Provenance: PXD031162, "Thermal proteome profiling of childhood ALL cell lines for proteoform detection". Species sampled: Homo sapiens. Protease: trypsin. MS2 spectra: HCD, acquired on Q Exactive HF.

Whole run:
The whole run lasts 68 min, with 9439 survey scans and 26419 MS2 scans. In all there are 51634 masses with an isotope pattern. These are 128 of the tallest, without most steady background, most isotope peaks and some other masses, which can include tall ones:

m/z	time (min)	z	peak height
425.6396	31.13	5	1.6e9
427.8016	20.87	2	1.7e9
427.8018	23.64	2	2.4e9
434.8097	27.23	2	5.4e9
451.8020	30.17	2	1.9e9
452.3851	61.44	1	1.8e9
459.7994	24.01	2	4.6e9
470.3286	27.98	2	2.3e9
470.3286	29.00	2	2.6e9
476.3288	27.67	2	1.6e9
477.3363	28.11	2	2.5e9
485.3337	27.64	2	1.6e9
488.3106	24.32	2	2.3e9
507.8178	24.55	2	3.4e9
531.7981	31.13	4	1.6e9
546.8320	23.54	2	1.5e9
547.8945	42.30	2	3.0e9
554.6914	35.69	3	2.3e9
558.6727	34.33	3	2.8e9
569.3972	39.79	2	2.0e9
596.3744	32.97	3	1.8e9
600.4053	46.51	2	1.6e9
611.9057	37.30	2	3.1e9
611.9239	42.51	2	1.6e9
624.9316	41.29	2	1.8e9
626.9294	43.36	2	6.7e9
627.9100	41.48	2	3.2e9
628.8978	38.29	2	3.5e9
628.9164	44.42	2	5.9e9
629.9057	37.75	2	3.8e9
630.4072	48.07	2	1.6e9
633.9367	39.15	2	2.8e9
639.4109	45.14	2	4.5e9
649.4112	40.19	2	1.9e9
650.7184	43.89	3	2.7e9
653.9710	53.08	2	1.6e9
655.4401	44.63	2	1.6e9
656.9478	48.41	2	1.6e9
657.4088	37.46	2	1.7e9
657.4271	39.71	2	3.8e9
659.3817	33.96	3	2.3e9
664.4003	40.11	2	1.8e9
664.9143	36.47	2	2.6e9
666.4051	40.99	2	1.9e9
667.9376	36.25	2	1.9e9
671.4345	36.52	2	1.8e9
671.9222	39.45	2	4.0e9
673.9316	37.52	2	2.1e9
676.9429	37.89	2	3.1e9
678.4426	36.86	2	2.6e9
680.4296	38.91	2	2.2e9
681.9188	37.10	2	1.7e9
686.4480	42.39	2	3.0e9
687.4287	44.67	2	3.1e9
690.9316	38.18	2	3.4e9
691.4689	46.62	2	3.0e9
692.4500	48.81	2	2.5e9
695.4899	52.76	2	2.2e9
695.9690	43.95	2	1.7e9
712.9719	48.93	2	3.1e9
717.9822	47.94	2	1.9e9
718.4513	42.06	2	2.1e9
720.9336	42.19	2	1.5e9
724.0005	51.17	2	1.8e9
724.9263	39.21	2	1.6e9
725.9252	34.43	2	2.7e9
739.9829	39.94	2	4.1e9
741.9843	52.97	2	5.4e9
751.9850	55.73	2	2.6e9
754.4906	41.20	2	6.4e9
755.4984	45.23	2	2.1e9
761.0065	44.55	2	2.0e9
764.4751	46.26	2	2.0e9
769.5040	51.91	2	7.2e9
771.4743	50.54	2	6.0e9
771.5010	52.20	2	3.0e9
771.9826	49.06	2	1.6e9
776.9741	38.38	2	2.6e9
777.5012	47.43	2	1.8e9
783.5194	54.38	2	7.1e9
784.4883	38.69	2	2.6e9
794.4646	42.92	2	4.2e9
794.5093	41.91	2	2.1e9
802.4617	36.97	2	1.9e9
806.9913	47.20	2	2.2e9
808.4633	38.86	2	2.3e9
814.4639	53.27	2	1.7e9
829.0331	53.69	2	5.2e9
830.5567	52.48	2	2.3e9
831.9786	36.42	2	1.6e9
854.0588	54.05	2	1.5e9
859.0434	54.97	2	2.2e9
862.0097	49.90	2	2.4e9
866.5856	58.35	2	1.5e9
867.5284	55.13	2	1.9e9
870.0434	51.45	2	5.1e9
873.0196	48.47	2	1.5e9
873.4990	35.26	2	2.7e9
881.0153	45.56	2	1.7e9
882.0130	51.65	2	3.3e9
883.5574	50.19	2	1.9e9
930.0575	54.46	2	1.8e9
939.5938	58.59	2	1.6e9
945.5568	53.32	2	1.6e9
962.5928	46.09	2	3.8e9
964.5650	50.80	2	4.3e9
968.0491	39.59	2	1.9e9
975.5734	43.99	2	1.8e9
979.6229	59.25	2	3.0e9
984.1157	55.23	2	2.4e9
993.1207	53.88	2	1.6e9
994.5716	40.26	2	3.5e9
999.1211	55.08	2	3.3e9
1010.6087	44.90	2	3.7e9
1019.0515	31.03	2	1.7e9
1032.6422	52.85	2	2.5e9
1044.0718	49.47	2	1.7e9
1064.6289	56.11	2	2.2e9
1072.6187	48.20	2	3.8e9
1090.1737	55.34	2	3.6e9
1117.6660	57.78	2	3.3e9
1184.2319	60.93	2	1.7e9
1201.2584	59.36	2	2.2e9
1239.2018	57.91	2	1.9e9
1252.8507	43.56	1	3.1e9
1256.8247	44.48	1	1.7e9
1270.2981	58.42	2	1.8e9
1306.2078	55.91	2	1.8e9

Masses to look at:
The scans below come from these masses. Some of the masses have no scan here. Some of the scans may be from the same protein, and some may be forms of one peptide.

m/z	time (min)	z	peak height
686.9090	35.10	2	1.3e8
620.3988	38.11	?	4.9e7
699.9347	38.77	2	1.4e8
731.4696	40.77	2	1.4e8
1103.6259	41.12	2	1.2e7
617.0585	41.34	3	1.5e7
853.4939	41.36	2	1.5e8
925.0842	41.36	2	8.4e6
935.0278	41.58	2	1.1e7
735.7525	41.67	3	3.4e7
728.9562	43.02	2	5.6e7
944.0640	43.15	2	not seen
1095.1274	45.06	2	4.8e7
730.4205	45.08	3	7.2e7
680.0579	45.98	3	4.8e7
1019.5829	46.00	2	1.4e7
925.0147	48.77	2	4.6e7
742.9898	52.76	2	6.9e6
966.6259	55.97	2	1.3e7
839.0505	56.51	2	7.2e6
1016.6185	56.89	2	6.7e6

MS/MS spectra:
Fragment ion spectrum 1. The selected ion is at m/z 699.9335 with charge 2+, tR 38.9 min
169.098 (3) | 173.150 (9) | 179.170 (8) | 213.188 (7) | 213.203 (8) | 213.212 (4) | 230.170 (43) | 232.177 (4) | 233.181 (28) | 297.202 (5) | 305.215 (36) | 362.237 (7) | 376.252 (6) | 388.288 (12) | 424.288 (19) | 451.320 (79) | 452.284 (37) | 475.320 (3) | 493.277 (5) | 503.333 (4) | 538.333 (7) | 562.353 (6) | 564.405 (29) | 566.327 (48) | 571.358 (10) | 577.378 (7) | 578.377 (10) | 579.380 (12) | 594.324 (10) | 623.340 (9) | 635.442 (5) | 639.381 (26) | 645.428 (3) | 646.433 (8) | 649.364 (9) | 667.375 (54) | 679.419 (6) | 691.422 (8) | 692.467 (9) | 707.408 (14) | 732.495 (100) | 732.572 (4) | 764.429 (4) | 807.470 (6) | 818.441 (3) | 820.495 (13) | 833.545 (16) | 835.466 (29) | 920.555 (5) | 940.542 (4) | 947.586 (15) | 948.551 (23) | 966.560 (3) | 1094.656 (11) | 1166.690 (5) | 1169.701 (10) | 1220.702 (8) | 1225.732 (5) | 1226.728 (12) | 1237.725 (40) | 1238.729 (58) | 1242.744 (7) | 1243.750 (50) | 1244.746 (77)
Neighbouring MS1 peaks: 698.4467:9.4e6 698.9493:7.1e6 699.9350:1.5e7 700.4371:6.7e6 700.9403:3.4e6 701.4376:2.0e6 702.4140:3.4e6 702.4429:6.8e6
Peak annotations:
ion	m/z
y1	451.320
y2	564.405
y3	635.442
y4	732.495
y5	833.545
y6	947.586
b1	452.284
b2	566.327
b3	667.375
b4	764.429
b5	835.466
b6	948.551
b3-H2O	649.364
b5-NH3	818.441
a1	424.288
a2	538.333
a3	639.381
a5	807.470
a6	920.555
p-NH3 2+	691.422
internal PA	169.098
intact tag	305.215
Possible peptides:
#1 (+304.21)-FNTPALK(+304.21) - high
Source protein: Tyrosine--tRNA ligase, cytoplasmic (YARS1, P54577)

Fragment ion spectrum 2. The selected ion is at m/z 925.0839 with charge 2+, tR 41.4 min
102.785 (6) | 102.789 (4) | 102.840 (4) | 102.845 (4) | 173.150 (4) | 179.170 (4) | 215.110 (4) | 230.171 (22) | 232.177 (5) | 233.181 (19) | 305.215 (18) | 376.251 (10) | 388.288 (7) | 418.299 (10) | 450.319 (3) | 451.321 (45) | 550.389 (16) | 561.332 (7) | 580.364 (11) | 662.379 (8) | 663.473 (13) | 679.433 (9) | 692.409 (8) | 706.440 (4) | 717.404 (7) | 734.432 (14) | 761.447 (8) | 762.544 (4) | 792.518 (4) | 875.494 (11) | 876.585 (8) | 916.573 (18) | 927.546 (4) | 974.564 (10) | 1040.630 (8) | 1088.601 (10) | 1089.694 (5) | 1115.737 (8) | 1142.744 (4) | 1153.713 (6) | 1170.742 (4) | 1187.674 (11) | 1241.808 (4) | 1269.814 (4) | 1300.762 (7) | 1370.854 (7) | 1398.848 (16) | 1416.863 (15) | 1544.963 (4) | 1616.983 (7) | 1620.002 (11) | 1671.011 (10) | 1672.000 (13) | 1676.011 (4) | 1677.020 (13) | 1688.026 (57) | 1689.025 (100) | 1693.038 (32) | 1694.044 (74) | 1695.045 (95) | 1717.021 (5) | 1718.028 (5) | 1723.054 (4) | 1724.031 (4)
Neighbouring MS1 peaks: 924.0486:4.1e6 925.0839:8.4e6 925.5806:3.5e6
Peak annotations:
ion	m/z
y1	451.321
y2	580.364
y3	679.433
y4	792.518
y7	1115.737
b1	418.299
b3	734.432
b7	1170.742
b8	1269.814
b9	1398.848
b3-NH3	717.404
b5-NH3	927.546
b6-NH3	1040.630
b7-NH3	1153.713
a3	706.440
a7	1142.744
a8	1241.808
a9	1370.854
p-NH3 2+	916.573
intact tag	305.215
Possible peptides:
#1 (+304.21)-IC(+57.02)RPLLIVEK(+304.21) - high
Source protein: DNA-directed RNA polymerase II subunit RPB2 (POLR2B, P30876)

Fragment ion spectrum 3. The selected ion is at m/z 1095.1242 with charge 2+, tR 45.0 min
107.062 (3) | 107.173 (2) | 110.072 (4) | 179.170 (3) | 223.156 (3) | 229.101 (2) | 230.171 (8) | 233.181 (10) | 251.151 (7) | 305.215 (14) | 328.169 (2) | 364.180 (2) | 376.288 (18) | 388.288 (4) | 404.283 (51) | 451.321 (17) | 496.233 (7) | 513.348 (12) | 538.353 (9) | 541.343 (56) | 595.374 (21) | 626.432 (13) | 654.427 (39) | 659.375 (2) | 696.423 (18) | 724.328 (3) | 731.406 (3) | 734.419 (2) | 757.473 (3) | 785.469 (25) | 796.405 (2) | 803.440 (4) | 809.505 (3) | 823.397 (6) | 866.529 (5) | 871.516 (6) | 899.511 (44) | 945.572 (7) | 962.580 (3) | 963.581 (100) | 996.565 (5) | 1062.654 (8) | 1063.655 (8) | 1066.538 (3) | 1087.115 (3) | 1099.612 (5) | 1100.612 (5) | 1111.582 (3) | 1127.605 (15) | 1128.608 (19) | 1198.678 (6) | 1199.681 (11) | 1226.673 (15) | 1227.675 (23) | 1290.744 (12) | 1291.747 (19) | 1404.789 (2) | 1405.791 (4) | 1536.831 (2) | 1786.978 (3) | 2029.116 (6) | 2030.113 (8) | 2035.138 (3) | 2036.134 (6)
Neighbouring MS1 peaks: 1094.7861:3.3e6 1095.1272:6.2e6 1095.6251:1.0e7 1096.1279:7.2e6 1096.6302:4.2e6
Peak annotations:
ion	m/z
y1	451.321
y2	538.353
y3	595.374
y4	696.423
y5	809.505
y6	866.529
y7	963.581
y8	1062.654
y10	1290.744
y11	1404.789
b1	404.283
b2	541.343
b3	654.427
b4	785.469
b5	899.511
b6	996.565
b7	1127.605
b8	1226.673
y7-H2O	945.572
a1	376.288
a2	513.348
a3	626.432
a4	757.473
a5	871.516
a7	1099.612
a8	1198.678
internal HL-CO	223.156
internal PM	229.101
internal HL	251.151
internal PMV	328.169
internal HLMN	496.233
imm. H	110.072
intact tag	305.215
y8 M+1	1063.655
a7 M+1	1100.612
b7 M+1	1128.608
y10 M+1	1291.747
Possible peptides:
#1 (+304.21)-VHLMNPMVPGLTGSK(+304.21) - high
Source protein: Tyrosine--tRNA ligase, cytoplasmic (YARS1, P54577)

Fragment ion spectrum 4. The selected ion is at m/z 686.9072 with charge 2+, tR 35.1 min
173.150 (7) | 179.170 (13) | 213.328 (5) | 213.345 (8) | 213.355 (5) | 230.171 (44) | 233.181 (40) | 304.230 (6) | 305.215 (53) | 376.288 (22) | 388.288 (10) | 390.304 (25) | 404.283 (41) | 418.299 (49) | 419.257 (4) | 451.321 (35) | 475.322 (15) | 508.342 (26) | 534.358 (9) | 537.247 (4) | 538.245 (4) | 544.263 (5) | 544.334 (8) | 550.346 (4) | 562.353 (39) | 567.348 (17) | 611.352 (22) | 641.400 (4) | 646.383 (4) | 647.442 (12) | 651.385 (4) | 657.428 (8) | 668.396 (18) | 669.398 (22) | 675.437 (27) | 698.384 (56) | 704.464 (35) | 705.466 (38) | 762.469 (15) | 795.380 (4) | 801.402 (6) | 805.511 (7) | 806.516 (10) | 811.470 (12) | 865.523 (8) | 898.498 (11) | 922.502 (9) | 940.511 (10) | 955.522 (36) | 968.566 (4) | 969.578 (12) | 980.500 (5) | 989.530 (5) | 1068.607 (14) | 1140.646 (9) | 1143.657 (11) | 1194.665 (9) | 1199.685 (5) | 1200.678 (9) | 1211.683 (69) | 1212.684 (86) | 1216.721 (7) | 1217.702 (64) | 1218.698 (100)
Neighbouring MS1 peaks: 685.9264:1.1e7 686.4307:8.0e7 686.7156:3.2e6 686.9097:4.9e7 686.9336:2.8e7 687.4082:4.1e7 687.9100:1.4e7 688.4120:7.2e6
Peak annotations:
ion	m/z
y1	451.321
y2	611.352
y3	698.384
y4	811.470
y5	898.498
y6	955.522
b1	418.299
b2	475.322
b3	562.353
b4	675.437
b5	762.469
b6	922.502
b4-H2O	657.428
a1	390.304
a3	534.358
a4	647.442
intact tag	305.215
Possible peptides:
#1 (+304.21)-LGSISC(+57.02)K(+304.21) - fairly high
Source protein: Tyrosine--tRNA ligase, cytoplasmic (YARS1, P54577)

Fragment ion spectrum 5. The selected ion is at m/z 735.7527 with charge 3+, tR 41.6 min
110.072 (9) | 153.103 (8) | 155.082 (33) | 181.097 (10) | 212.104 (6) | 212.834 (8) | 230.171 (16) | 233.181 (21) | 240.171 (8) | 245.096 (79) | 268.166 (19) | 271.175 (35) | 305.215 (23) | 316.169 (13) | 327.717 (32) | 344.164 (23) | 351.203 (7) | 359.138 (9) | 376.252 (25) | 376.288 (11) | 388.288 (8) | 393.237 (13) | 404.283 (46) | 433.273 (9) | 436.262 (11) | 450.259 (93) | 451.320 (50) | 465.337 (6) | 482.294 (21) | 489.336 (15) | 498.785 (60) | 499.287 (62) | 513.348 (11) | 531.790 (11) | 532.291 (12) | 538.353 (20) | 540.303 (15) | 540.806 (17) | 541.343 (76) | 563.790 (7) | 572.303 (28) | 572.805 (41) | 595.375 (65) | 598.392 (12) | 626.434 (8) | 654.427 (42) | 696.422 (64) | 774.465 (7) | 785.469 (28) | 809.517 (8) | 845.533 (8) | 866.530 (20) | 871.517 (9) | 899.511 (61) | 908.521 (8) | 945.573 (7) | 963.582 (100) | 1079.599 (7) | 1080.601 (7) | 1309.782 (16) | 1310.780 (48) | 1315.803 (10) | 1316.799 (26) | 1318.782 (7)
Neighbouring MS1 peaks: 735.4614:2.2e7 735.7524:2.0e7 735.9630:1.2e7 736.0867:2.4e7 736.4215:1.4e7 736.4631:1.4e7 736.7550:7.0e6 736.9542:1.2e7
Against scan 3, this peptide measures about 16.00 Da heavier. Shared peaks include that scan's b4, b5, y1, y2, y3, y4, y6 and y7.
Peak annotations:
ion	m/z
y1	451.320
y2	538.353
y3	595.375
y4	696.422
y6	866.530
y7	963.582
y7 2+	482.294
b1	404.283
b2	541.343
b2 2+	271.175
b3	654.427
b3 2+	327.717
b4	785.469
b4 2+	393.237
b5	899.511
b5 2+	450.259
b6 2+	498.785
b7 2+	572.303
y7-H2O	945.573
b7-CH4SO	1079.599
b7-NH3 2+	563.790
a1	376.288
a2	513.348
a3	626.434
a5	871.517
internal PG	155.082
internal NP	212.104
internal PM(+15.99)	245.096
internal PGL	268.166
internal PM(+15.99)V	344.164
internal NPM(+15.99)	359.138
imm. H	110.072
intact tag	305.215
b6 2+ M+1	499.287
b7-CH4SO M+1	1080.601
Possible peptides:
#1 (+304.21)-VHLMNPM(+15.99)VPGLTGSK(+304.21) - high
Source protein: Tyrosine--tRNA ligase, cytoplasmic (YARS1, P54577)

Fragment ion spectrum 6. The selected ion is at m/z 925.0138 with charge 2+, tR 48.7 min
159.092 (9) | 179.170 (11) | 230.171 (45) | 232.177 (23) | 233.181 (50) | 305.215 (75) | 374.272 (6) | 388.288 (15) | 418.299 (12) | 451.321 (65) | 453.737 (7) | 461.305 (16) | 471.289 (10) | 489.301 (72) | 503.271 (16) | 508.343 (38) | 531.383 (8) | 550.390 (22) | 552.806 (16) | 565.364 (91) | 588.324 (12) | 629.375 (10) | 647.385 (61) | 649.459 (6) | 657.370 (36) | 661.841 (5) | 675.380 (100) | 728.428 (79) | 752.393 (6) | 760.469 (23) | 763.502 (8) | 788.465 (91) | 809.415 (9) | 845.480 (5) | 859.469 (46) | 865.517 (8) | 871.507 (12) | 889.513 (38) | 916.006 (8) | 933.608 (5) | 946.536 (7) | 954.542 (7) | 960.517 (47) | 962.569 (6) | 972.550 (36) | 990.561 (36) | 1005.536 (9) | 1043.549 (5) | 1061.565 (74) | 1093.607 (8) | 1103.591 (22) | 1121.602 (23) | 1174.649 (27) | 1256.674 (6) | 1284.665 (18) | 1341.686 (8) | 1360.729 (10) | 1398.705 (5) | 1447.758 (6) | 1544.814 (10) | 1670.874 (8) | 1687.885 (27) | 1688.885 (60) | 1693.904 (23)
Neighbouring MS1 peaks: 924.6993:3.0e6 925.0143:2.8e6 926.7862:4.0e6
Peak annotations:
ion	m/z
y1	451.321
y2	508.343
y3	565.364
y4	728.428
y5	859.469
y6	960.517
y7	1061.565
y8	1174.649
y9	1360.729
y10	1447.758
b2	489.301
b3	675.380
b4	788.465
b5	889.513
b6	990.561
b7	1121.602
b8	1284.665
b9	1341.686
b10	1398.705
y7-H2O	1043.549
b2-H2O	471.289
b3-H2O	657.370
b5-H2O	871.507
b6-H2O	972.550
b7-H2O	1103.591
a1	374.272
a2	461.305
a3	647.385
a4	760.469
a6	962.569
a7	1093.607
a8	1256.674
p-H2O 2+	916.006
imm. W	159.092
intact tag	305.215
Possible peptides:
#1 (+304.21)-PSWITTMYGGK(+304.21) - high
Source protein: Lysosomal Pro-X carboxypeptidase (PRCP, P42785)

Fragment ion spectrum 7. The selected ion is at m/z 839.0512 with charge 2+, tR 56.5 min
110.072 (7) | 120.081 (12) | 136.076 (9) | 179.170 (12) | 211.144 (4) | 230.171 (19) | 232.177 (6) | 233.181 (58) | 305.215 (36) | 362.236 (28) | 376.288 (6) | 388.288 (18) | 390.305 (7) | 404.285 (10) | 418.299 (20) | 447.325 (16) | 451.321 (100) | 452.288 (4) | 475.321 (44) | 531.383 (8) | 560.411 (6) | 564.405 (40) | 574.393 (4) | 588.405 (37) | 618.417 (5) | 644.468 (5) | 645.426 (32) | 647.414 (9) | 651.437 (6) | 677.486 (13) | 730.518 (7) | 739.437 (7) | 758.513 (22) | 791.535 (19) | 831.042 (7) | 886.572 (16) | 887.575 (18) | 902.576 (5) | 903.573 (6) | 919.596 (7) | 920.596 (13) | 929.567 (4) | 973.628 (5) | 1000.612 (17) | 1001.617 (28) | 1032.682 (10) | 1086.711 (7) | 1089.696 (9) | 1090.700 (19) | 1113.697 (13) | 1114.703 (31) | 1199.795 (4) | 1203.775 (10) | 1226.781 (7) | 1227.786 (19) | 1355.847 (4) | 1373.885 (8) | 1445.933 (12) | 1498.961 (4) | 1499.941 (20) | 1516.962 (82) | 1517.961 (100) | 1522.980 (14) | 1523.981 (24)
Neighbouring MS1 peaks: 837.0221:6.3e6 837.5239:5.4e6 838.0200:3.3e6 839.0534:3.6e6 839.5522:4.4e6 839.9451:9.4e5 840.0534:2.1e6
Peak annotations:
ion	m/z
y1	451.321
y2	564.405
y3	677.486
y4	791.535
y5	919.596
y6	1032.682
y7	1089.696
b1	362.236
b2	475.321
b3	588.405
b4	645.426
b5	758.513
b6	886.572
b7	1000.612
b8	1113.697
b9	1226.781
a2	447.325
a3	560.411
a5	730.518
intact tag	305.215
b6 M+1	887.575
Possible peptides:
#1 (+304.21)-GLLGLQNLLK(+304.21) - high
Source protein: CLIP-associating protein 2 (CLASP2, O75122) (or a close relative)

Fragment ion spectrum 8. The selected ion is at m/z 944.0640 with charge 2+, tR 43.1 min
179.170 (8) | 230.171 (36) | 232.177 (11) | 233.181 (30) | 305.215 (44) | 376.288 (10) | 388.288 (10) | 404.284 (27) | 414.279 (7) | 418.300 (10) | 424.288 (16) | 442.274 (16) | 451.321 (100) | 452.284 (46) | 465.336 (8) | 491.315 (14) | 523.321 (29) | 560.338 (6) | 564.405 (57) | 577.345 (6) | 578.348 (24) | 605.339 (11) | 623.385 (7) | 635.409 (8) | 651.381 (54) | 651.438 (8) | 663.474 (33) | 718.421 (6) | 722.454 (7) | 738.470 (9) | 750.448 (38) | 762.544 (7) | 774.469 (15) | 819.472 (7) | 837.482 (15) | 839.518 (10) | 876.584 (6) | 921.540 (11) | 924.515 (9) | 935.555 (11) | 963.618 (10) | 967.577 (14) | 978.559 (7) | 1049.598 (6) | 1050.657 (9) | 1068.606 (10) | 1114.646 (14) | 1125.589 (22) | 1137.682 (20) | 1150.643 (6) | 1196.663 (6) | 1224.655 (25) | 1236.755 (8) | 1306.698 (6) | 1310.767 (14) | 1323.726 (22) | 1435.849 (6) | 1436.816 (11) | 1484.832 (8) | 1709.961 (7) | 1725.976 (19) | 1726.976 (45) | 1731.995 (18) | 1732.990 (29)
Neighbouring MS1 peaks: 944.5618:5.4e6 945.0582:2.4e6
Peak annotations:
ion	m/z
y1	451.321
y2	564.405
y3	663.474
y4	762.544
y5	876.584
y6	963.618
y7	1050.657
y8	1137.682
y9	1236.755
y11	1435.849
y11 2+	718.421
b1	452.284
b2	523.321
b3	651.381
b4	750.448
b5	837.482
b6	924.515
b8	1125.589
b9	1224.655
b10	1323.726
b11	1436.816
y8-H2O 2+	560.338
b5-H2O	819.472
b10-NH3	1306.698
a1	424.288
a3	623.385
a4	722.454
a9	1196.663
p-NH3 2+	935.555
intact tag	305.215
Possible peptides:
#1 (+304.21)-FAQVSSSNVVLK(+304.21) - high
Source protein: Uncharacterized protein C1orf198 (C1orf198, Q9H425)

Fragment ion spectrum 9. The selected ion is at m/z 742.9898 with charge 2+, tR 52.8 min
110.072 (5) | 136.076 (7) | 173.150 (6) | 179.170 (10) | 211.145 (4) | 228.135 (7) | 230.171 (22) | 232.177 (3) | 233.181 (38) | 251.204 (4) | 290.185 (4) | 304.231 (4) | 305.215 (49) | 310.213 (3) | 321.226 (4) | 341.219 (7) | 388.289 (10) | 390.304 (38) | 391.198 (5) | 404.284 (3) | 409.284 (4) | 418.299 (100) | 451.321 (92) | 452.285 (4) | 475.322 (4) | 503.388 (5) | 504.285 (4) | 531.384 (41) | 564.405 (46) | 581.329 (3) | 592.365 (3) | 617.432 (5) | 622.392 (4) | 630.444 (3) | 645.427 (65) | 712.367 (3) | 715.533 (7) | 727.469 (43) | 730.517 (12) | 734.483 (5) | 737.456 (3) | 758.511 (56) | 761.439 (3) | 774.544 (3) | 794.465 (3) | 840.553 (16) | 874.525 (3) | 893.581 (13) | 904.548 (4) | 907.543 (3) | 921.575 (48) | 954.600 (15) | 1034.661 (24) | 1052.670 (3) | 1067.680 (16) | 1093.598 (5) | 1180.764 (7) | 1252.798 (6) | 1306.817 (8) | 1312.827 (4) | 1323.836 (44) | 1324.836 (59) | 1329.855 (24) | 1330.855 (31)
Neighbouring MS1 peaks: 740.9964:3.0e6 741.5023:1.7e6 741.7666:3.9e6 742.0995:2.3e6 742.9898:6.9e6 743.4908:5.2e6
Peak annotations:
ion	m/z
y1	451.321
y2	564.405
y3	727.469
y4	840.553
y5	954.600
y6	1067.680
b1	418.299
b2	531.384
b3	645.427
b4	758.511
b5	921.575
b6	1034.661
b5-NH3	904.548
a1	390.304
a2	503.388
a3	617.432
a4	730.517
a5	893.581
p-NH3 2+	734.483
internal LN	228.135
internal LNL	341.219
internal NLY	391.198
internal LNLY	504.285
imm. Y	136.076
intact tag	305.215
Possible peptides:
#1 (+304.21)-LLNLYIK(+304.21) - high
Source protein: CLIP-associating protein 2 (CLASP2, O75122) (or a close relative)

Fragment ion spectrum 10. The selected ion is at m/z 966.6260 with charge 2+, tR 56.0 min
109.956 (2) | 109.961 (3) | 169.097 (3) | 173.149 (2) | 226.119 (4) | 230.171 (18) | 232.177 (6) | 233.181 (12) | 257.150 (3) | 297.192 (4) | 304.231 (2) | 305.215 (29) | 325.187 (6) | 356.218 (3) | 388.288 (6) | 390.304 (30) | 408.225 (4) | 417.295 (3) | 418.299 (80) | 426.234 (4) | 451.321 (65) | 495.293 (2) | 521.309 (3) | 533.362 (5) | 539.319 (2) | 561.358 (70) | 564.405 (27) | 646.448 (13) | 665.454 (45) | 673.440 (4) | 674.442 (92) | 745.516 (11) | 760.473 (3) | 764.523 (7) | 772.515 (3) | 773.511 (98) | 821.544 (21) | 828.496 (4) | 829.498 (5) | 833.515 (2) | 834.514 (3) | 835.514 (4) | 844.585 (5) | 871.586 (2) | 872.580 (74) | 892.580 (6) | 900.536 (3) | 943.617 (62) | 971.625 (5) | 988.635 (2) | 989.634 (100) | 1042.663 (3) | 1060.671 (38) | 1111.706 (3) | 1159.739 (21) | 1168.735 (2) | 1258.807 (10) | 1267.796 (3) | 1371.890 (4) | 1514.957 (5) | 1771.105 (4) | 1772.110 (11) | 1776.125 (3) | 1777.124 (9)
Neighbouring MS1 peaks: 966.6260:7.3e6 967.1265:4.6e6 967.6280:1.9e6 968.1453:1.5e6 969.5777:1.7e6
Peak annotations:
ion	m/z
y1	451.321
y2	564.405
y3	665.454
y4	764.523
y5	821.544
y6	892.580
y7	989.634
y8	1060.671
y9	1159.739
y10	1258.807
y11	1371.890
y12	1514.957
b1	418.299
b2	561.358
b3	674.442
b4	773.511
b5	872.580
b6	943.617
b8	1111.706
b9	1168.735
b10	1267.796
y7-H2O	971.625
y8-H2O	1042.663
a1	390.304
a2	533.362
a3	646.448
a4	745.516
a5	844.585
internal AP	169.097
internal PAG	226.119
internal E(+14.02)L	257.150
internal PAGV	325.187
internal E(+14.02)LV	356.218
internal PAGVT	426.234
internal PAGVTL	539.319
intact tag	305.215
Possible peptides:
#1 (+304.21)-IE(+14.02)LVVAPAGVTLK(+304.21) - fairly high
Source protein: Inosine-5'-monophosphate dehydrogenase 1 (IMPDH1, P20839)

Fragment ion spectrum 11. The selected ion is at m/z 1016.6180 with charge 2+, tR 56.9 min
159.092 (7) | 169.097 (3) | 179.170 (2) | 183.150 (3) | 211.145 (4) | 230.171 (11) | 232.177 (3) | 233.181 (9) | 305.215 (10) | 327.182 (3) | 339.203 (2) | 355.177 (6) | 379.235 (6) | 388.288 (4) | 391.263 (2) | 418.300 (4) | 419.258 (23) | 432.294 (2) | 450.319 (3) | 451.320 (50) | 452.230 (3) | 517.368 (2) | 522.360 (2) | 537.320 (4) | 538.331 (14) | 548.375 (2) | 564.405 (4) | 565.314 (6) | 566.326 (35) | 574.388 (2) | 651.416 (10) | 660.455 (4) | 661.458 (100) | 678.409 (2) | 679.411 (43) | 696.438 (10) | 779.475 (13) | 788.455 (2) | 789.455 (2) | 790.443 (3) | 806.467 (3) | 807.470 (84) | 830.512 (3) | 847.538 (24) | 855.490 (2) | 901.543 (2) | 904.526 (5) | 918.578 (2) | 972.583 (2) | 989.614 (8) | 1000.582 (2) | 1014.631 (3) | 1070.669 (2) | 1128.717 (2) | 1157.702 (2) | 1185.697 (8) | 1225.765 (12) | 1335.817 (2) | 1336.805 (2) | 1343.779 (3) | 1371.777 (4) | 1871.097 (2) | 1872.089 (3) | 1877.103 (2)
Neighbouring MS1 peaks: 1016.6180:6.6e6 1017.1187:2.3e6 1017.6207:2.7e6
Peak annotations:
ion	m/z
y1	451.320
y2	564.405
y3	661.458
y4	847.538
y5	918.578
y7	1128.717
y8	1225.765
b1	419.258
b2	566.326
b3	679.411
b4	807.470
b5	904.526
b8	1185.697
b9	1371.777
y4-NH3	830.512
y5-NH3	901.543
y9-NH3	1336.805
b4-H2O	789.455
b4-NH3	790.443
b6-NH3	1000.582
a1	391.263
a2	538.331
a3	651.416
a4	779.475
a8	1157.702
a9	1343.779
internal PA	169.097
internal PL-CO	183.150
internal PL	211.145
internal LQP	339.203
internal PAW	355.177
internal PLPA	379.235
internal PAWP	452.230
internal PLPAW	565.314
imm. W	159.092
intact tag	305.215
Possible peptides:
#1 (+304.21)-NFLQPLPAWPIK(+304.21) - high
Source protein: Lysosomal Pro-X carboxypeptidase (PRCP, P42785)

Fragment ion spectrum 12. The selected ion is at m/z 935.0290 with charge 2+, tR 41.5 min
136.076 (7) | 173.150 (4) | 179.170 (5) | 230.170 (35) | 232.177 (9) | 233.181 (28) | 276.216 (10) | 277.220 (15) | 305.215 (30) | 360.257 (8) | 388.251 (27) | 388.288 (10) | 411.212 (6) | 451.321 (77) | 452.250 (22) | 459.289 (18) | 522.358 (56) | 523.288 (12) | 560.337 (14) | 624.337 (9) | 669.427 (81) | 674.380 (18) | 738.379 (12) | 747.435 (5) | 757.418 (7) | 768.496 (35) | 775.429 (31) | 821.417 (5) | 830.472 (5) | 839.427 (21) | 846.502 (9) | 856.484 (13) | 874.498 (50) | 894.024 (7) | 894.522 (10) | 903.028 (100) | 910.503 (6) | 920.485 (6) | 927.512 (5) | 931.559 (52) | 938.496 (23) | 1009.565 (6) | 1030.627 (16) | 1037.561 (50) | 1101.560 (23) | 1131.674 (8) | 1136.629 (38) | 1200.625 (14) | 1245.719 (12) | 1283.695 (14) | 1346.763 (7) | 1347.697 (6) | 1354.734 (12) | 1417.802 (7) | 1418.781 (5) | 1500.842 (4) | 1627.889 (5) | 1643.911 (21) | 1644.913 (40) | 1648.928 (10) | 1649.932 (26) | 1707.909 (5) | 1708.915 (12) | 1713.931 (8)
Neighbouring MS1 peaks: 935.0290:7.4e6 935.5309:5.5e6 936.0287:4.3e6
Peak annotations:
ion	m/z
y1	451.321
y2	522.358
y3	669.427
y4	768.496
y5	931.559
y6	1030.627
y7	1131.674
y8	1245.719
y9	1346.763
y10	1417.802
b1	452.250
b2	523.288
b3	624.337
b4	738.379
b5	839.427
b6	938.496
b7	1101.560
b8	1200.625
b9	1347.697
b2-CH4SO	459.289
b3-CH4SO	560.337
b4-CH4SO	674.380
b5-CH4SO	775.429
b5-H2O	821.417
b6-CH4SO	874.498
b6-H2O	920.485
b7-CH4SO	1037.561
b8-CH4SO	1136.629
b9-CH4SO	1283.695
b10-CH4SO	1354.734
a6	910.503
p-CH4SO 2+	903.028
imm. Y	136.076
intact tag	305.215
Possible peptides:
#1 (+304.21)-M(+15.99)ATNTVYVFAK(+304.21) - high
Source protein: DNA-directed RNA polymerase II subunit RPB2 (POLR2B, P30876)

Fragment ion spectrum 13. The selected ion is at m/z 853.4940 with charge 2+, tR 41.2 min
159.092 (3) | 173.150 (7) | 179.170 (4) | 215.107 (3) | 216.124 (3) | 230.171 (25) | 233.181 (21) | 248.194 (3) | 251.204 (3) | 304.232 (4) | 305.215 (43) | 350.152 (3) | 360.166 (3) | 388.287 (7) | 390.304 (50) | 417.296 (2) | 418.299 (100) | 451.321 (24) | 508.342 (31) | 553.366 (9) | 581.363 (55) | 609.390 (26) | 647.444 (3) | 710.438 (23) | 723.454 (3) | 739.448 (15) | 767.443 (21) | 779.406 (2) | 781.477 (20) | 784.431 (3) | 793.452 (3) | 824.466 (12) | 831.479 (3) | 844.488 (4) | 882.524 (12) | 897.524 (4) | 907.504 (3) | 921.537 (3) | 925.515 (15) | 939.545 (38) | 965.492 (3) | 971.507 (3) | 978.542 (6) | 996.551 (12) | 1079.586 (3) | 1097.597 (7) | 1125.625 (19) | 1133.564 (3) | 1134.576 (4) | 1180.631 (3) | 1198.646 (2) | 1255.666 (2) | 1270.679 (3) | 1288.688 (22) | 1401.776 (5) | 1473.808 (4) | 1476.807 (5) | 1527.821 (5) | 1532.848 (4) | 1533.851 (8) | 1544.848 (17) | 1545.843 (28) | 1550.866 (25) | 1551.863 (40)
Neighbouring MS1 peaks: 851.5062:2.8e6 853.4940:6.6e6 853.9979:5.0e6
Peak annotations:
ion	m/z
y1	451.321
y2	508.342
y3	609.390
y4	710.438
y5	781.477
y6	882.524
y7	939.545
y8	1125.625
y9	1288.688
b1	418.299
b2	581.363
b3	767.443
b4	824.466
b5	925.515
b6	996.551
b7	1097.597
b8	1198.646
b9	1255.666
y7-H2O	921.537
y9-H2O	1270.679
b5-H2O	907.504
b6-H2O	978.542
b7-H2O	1079.586
b8-H2O	1180.631
a1	390.304
a2	553.366
a3	739.448
p-H2O 2+	844.488
internal YW	350.152
imm. W	159.092
intact tag	305.215
Possible peptides:
#1 (+304.21)-IYWGTATTGK(+304.21) - high
Source protein: Tyrosine--tRNA ligase, cytoplasmic (YARS1, P54577)

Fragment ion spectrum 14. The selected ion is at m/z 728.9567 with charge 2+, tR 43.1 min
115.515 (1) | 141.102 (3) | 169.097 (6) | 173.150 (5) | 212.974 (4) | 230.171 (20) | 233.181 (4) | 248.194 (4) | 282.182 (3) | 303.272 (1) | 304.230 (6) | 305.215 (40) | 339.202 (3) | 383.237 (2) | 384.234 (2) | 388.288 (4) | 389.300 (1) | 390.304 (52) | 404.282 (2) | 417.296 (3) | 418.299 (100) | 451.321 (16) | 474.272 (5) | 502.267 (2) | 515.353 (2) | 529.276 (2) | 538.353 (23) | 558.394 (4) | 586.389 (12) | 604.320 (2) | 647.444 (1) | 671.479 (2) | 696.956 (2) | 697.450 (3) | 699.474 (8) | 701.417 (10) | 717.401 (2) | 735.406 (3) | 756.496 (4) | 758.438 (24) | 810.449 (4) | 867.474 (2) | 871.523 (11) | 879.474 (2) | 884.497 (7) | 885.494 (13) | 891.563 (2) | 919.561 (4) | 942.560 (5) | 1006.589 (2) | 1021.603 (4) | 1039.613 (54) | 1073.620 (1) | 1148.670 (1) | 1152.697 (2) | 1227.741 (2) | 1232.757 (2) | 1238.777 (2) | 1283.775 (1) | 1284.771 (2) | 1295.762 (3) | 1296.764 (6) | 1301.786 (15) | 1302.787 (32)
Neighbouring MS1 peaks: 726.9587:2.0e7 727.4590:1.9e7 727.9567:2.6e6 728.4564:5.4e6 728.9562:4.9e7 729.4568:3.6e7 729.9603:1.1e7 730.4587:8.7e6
Peak annotations:
ion	m/z
y1	451.321
y2	538.353
y3	701.417
y4	758.438
y5	871.523
y6	942.560
y7	1039.613
b1	418.299
b2	515.353
b3	586.389
b4	699.474
b5	756.496
b6	919.561
b7	1006.589
y7-H2O	1021.603
a1	390.304
a3	558.394
a4	671.479
a6	891.563
internal PA-CO	141.102
internal PA	169.097
internal PAL	282.182
internal PALG	339.202
internal PALGY	502.267
intact tag	305.215
Possible peptides:
#1 (+304.21)-LPALGYSK(+304.21) - high
Source protein: Tyrosine--tRNA ligase, cytoplasmic (YARS1, P54577)

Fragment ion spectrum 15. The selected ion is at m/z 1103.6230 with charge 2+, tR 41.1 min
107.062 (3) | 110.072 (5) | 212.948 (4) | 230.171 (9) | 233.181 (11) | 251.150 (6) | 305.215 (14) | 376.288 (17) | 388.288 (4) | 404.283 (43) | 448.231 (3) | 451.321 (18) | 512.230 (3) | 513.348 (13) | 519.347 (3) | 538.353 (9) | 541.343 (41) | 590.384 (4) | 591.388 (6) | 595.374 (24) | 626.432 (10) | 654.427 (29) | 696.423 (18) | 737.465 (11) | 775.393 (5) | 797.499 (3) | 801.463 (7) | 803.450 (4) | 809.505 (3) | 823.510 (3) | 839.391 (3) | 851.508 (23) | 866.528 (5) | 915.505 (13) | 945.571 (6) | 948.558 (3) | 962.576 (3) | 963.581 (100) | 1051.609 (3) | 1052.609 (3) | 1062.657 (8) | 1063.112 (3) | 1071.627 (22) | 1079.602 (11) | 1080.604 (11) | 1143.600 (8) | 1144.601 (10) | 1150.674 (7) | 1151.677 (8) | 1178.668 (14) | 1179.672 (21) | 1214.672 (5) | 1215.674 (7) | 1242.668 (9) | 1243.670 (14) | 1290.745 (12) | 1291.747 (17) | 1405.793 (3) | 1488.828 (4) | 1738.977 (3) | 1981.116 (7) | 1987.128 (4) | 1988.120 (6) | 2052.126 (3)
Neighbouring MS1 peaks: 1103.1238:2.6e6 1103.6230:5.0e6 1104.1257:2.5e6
Peak annotations:
ion	m/z
y1	451.321
y2	538.353
y3	595.374
y4	696.423
y5	809.505
y6	866.528
y7	963.581
y8	1062.657
y10	1290.745
b1	404.283
b2	541.343
b3	654.427
b4	801.463
b5	915.505
b7	1143.600
b8	1242.668
y7-H2O	945.571
b4-CH4SO	737.465
b5-CH4SO	851.508
b6-CH4SO	948.558
b7-CH4SO	1079.602
b8-CH4SO	1178.668
a1	376.288
a2	513.348
a3	626.432
a8	1214.672
internal HL	251.150
internal HLM(+15.99)N	512.230
imm. H	110.072
intact tag	305.215
b7-CH4SO M+1	1080.604
b7 M+1	1144.601
b8-CH4SO M+1	1179.672
a8 M+1	1215.674
b8 M+1	1243.670
y10 M+1	1291.747
Possible peptides:
#1 (+304.21)-VHLM(+15.99)NPMVPGLTGSK(+304.21) with an M+1 precursor - high
Source protein: Tyrosine--tRNA ligase, cytoplasmic (YARS1, P54577)

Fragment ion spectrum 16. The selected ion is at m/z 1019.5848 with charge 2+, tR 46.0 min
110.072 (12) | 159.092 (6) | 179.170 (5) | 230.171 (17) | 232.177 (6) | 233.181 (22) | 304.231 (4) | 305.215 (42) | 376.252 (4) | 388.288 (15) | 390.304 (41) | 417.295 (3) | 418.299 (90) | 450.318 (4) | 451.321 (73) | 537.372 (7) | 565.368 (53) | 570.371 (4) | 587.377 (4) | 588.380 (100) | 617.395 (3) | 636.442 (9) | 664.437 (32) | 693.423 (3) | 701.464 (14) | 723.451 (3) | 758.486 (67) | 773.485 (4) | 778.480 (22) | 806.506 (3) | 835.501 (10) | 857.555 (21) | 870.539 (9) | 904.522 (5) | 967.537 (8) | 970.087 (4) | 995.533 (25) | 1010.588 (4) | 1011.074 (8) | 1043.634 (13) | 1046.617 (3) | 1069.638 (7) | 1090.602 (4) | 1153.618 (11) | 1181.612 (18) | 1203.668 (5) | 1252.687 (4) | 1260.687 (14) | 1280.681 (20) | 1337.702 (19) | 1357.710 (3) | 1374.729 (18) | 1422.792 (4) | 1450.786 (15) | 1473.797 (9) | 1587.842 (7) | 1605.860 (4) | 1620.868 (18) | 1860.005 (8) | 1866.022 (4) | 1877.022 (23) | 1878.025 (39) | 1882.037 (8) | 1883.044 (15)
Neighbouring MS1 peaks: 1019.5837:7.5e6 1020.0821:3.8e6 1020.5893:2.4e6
Peak annotations:
ion	m/z
y1	451.321
y2	588.380
y3	701.464
y4	758.486
y5	857.555
y6	1043.634
y7	1203.668
y8	1260.687
y9	1374.729
y10	1473.797
y11	1620.868
b1	418.299
b2	565.368
b3	664.437
b4	778.480
b5	835.501
b6	995.533
b7	1181.612
b8	1280.681
b9	1337.702
b10	1450.786
b11	1587.842
y2-H2O	570.371
y9-NH3	1357.710
a1	390.304
a2	537.372
a3	636.442
a6	967.537
a7	1153.618
a8	1252.687
a10	1422.792
p-NH3 2+	1011.074
imm. H	110.072
imm. W	159.092
intact tag	305.215
Possible peptides:
#1 (+304.21)-IFVNGC(+57.02)WVGIHK(+304.21) - high
Source protein: DNA-directed RNA polymerase II subunit RPB2 (POLR2B, P30876)

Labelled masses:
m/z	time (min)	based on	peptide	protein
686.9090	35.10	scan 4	(+304.21)-LGSISC(+57.02)K(+304.21)	YARS1
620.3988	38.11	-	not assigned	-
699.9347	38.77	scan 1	(+304.21)-FNTPALK(+304.21)	YARS1
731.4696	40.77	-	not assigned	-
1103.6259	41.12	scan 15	(+304.21)-VHLM(+15.99)NPMVPGLTGSK(+304.21) with an M+1 precursor	YARS1
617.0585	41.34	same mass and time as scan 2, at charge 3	(+304.21)-IC(+57.02)RPLLIVEK(+304.21)	POLR2B
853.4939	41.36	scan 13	(+304.21)-IYWGTATTGK(+304.21)	YARS1
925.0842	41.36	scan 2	(+304.21)-IC(+57.02)RPLLIVEK(+304.21)	POLR2B
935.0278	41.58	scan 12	(+304.21)-M(+15.99)ATNTVYVFAK(+304.21)	POLR2B
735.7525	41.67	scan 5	(+304.21)-VHLMNPM(+15.99)VPGLTGSK(+304.21)	YARS1
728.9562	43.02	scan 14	(+304.21)-LPALGYSK(+304.21)	YARS1
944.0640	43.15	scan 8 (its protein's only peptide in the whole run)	(+304.21)-FAQVSSSNVVLK(+304.21)	C1orf198 (rests on one peptide)
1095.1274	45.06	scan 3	(+304.21)-VHLMNPMVPGLTGSK(+304.21)	YARS1
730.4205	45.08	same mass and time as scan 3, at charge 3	(+304.21)-VHLMNPMVPGLTGSK(+304.21)	YARS1
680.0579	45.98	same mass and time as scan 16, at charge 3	(+304.21)-IFVNGC(+57.02)WVGIHK(+304.21)	POLR2B
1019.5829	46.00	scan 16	(+304.21)-IFVNGC(+57.02)WVGIHK(+304.21)	POLR2B
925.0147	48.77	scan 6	(+304.21)-PSWITTMYGGK(+304.21)	PRCP
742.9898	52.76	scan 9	(+304.21)-LLNLYIK(+304.21)	CLASP2 (or a close relative)
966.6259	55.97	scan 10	(+304.21)-IE(+14.02)LVVAPAGVTLK(+304.21)	IMPDH1
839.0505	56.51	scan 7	(+304.21)-GLLGLQNLLK(+304.21)	CLASP2 (or a close relative)
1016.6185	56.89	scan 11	(+304.21)-NFLQPLPAWPIK(+304.21)	PRCP

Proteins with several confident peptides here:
- Scans 1, 3, 4, 5, 13, 14 and 15: 5 peptides of Tyrosine--tRNA ligase, cytoplasmic (YARS1, P54577). These scans cover residues 38-47, 199-206, 208-222, 328-334 and 514-520 of its 528 residues.
- Scans 2, 12 and 16: 3 peptides of DNA-directed RNA polymerase II subunit RPB2 (POLR2B, P30876). These scans cover residues 200-210, 567-578 and 621-630 of its 1174 residues.
- Scans 6 and 11: 2 peptides of Lysosomal Pro-X carboxypeptidase (PRCP, P42785). These scans cover residues 296-307 and 404-414 of its 496 residues.
- Scans 7 and 9: 2 peptides of CLIP-associating protein 2 (CLASP2, O75122). These scans cover residues 673-682 and 1269-1275 of its 1294 residues. Each could also come from a close relative.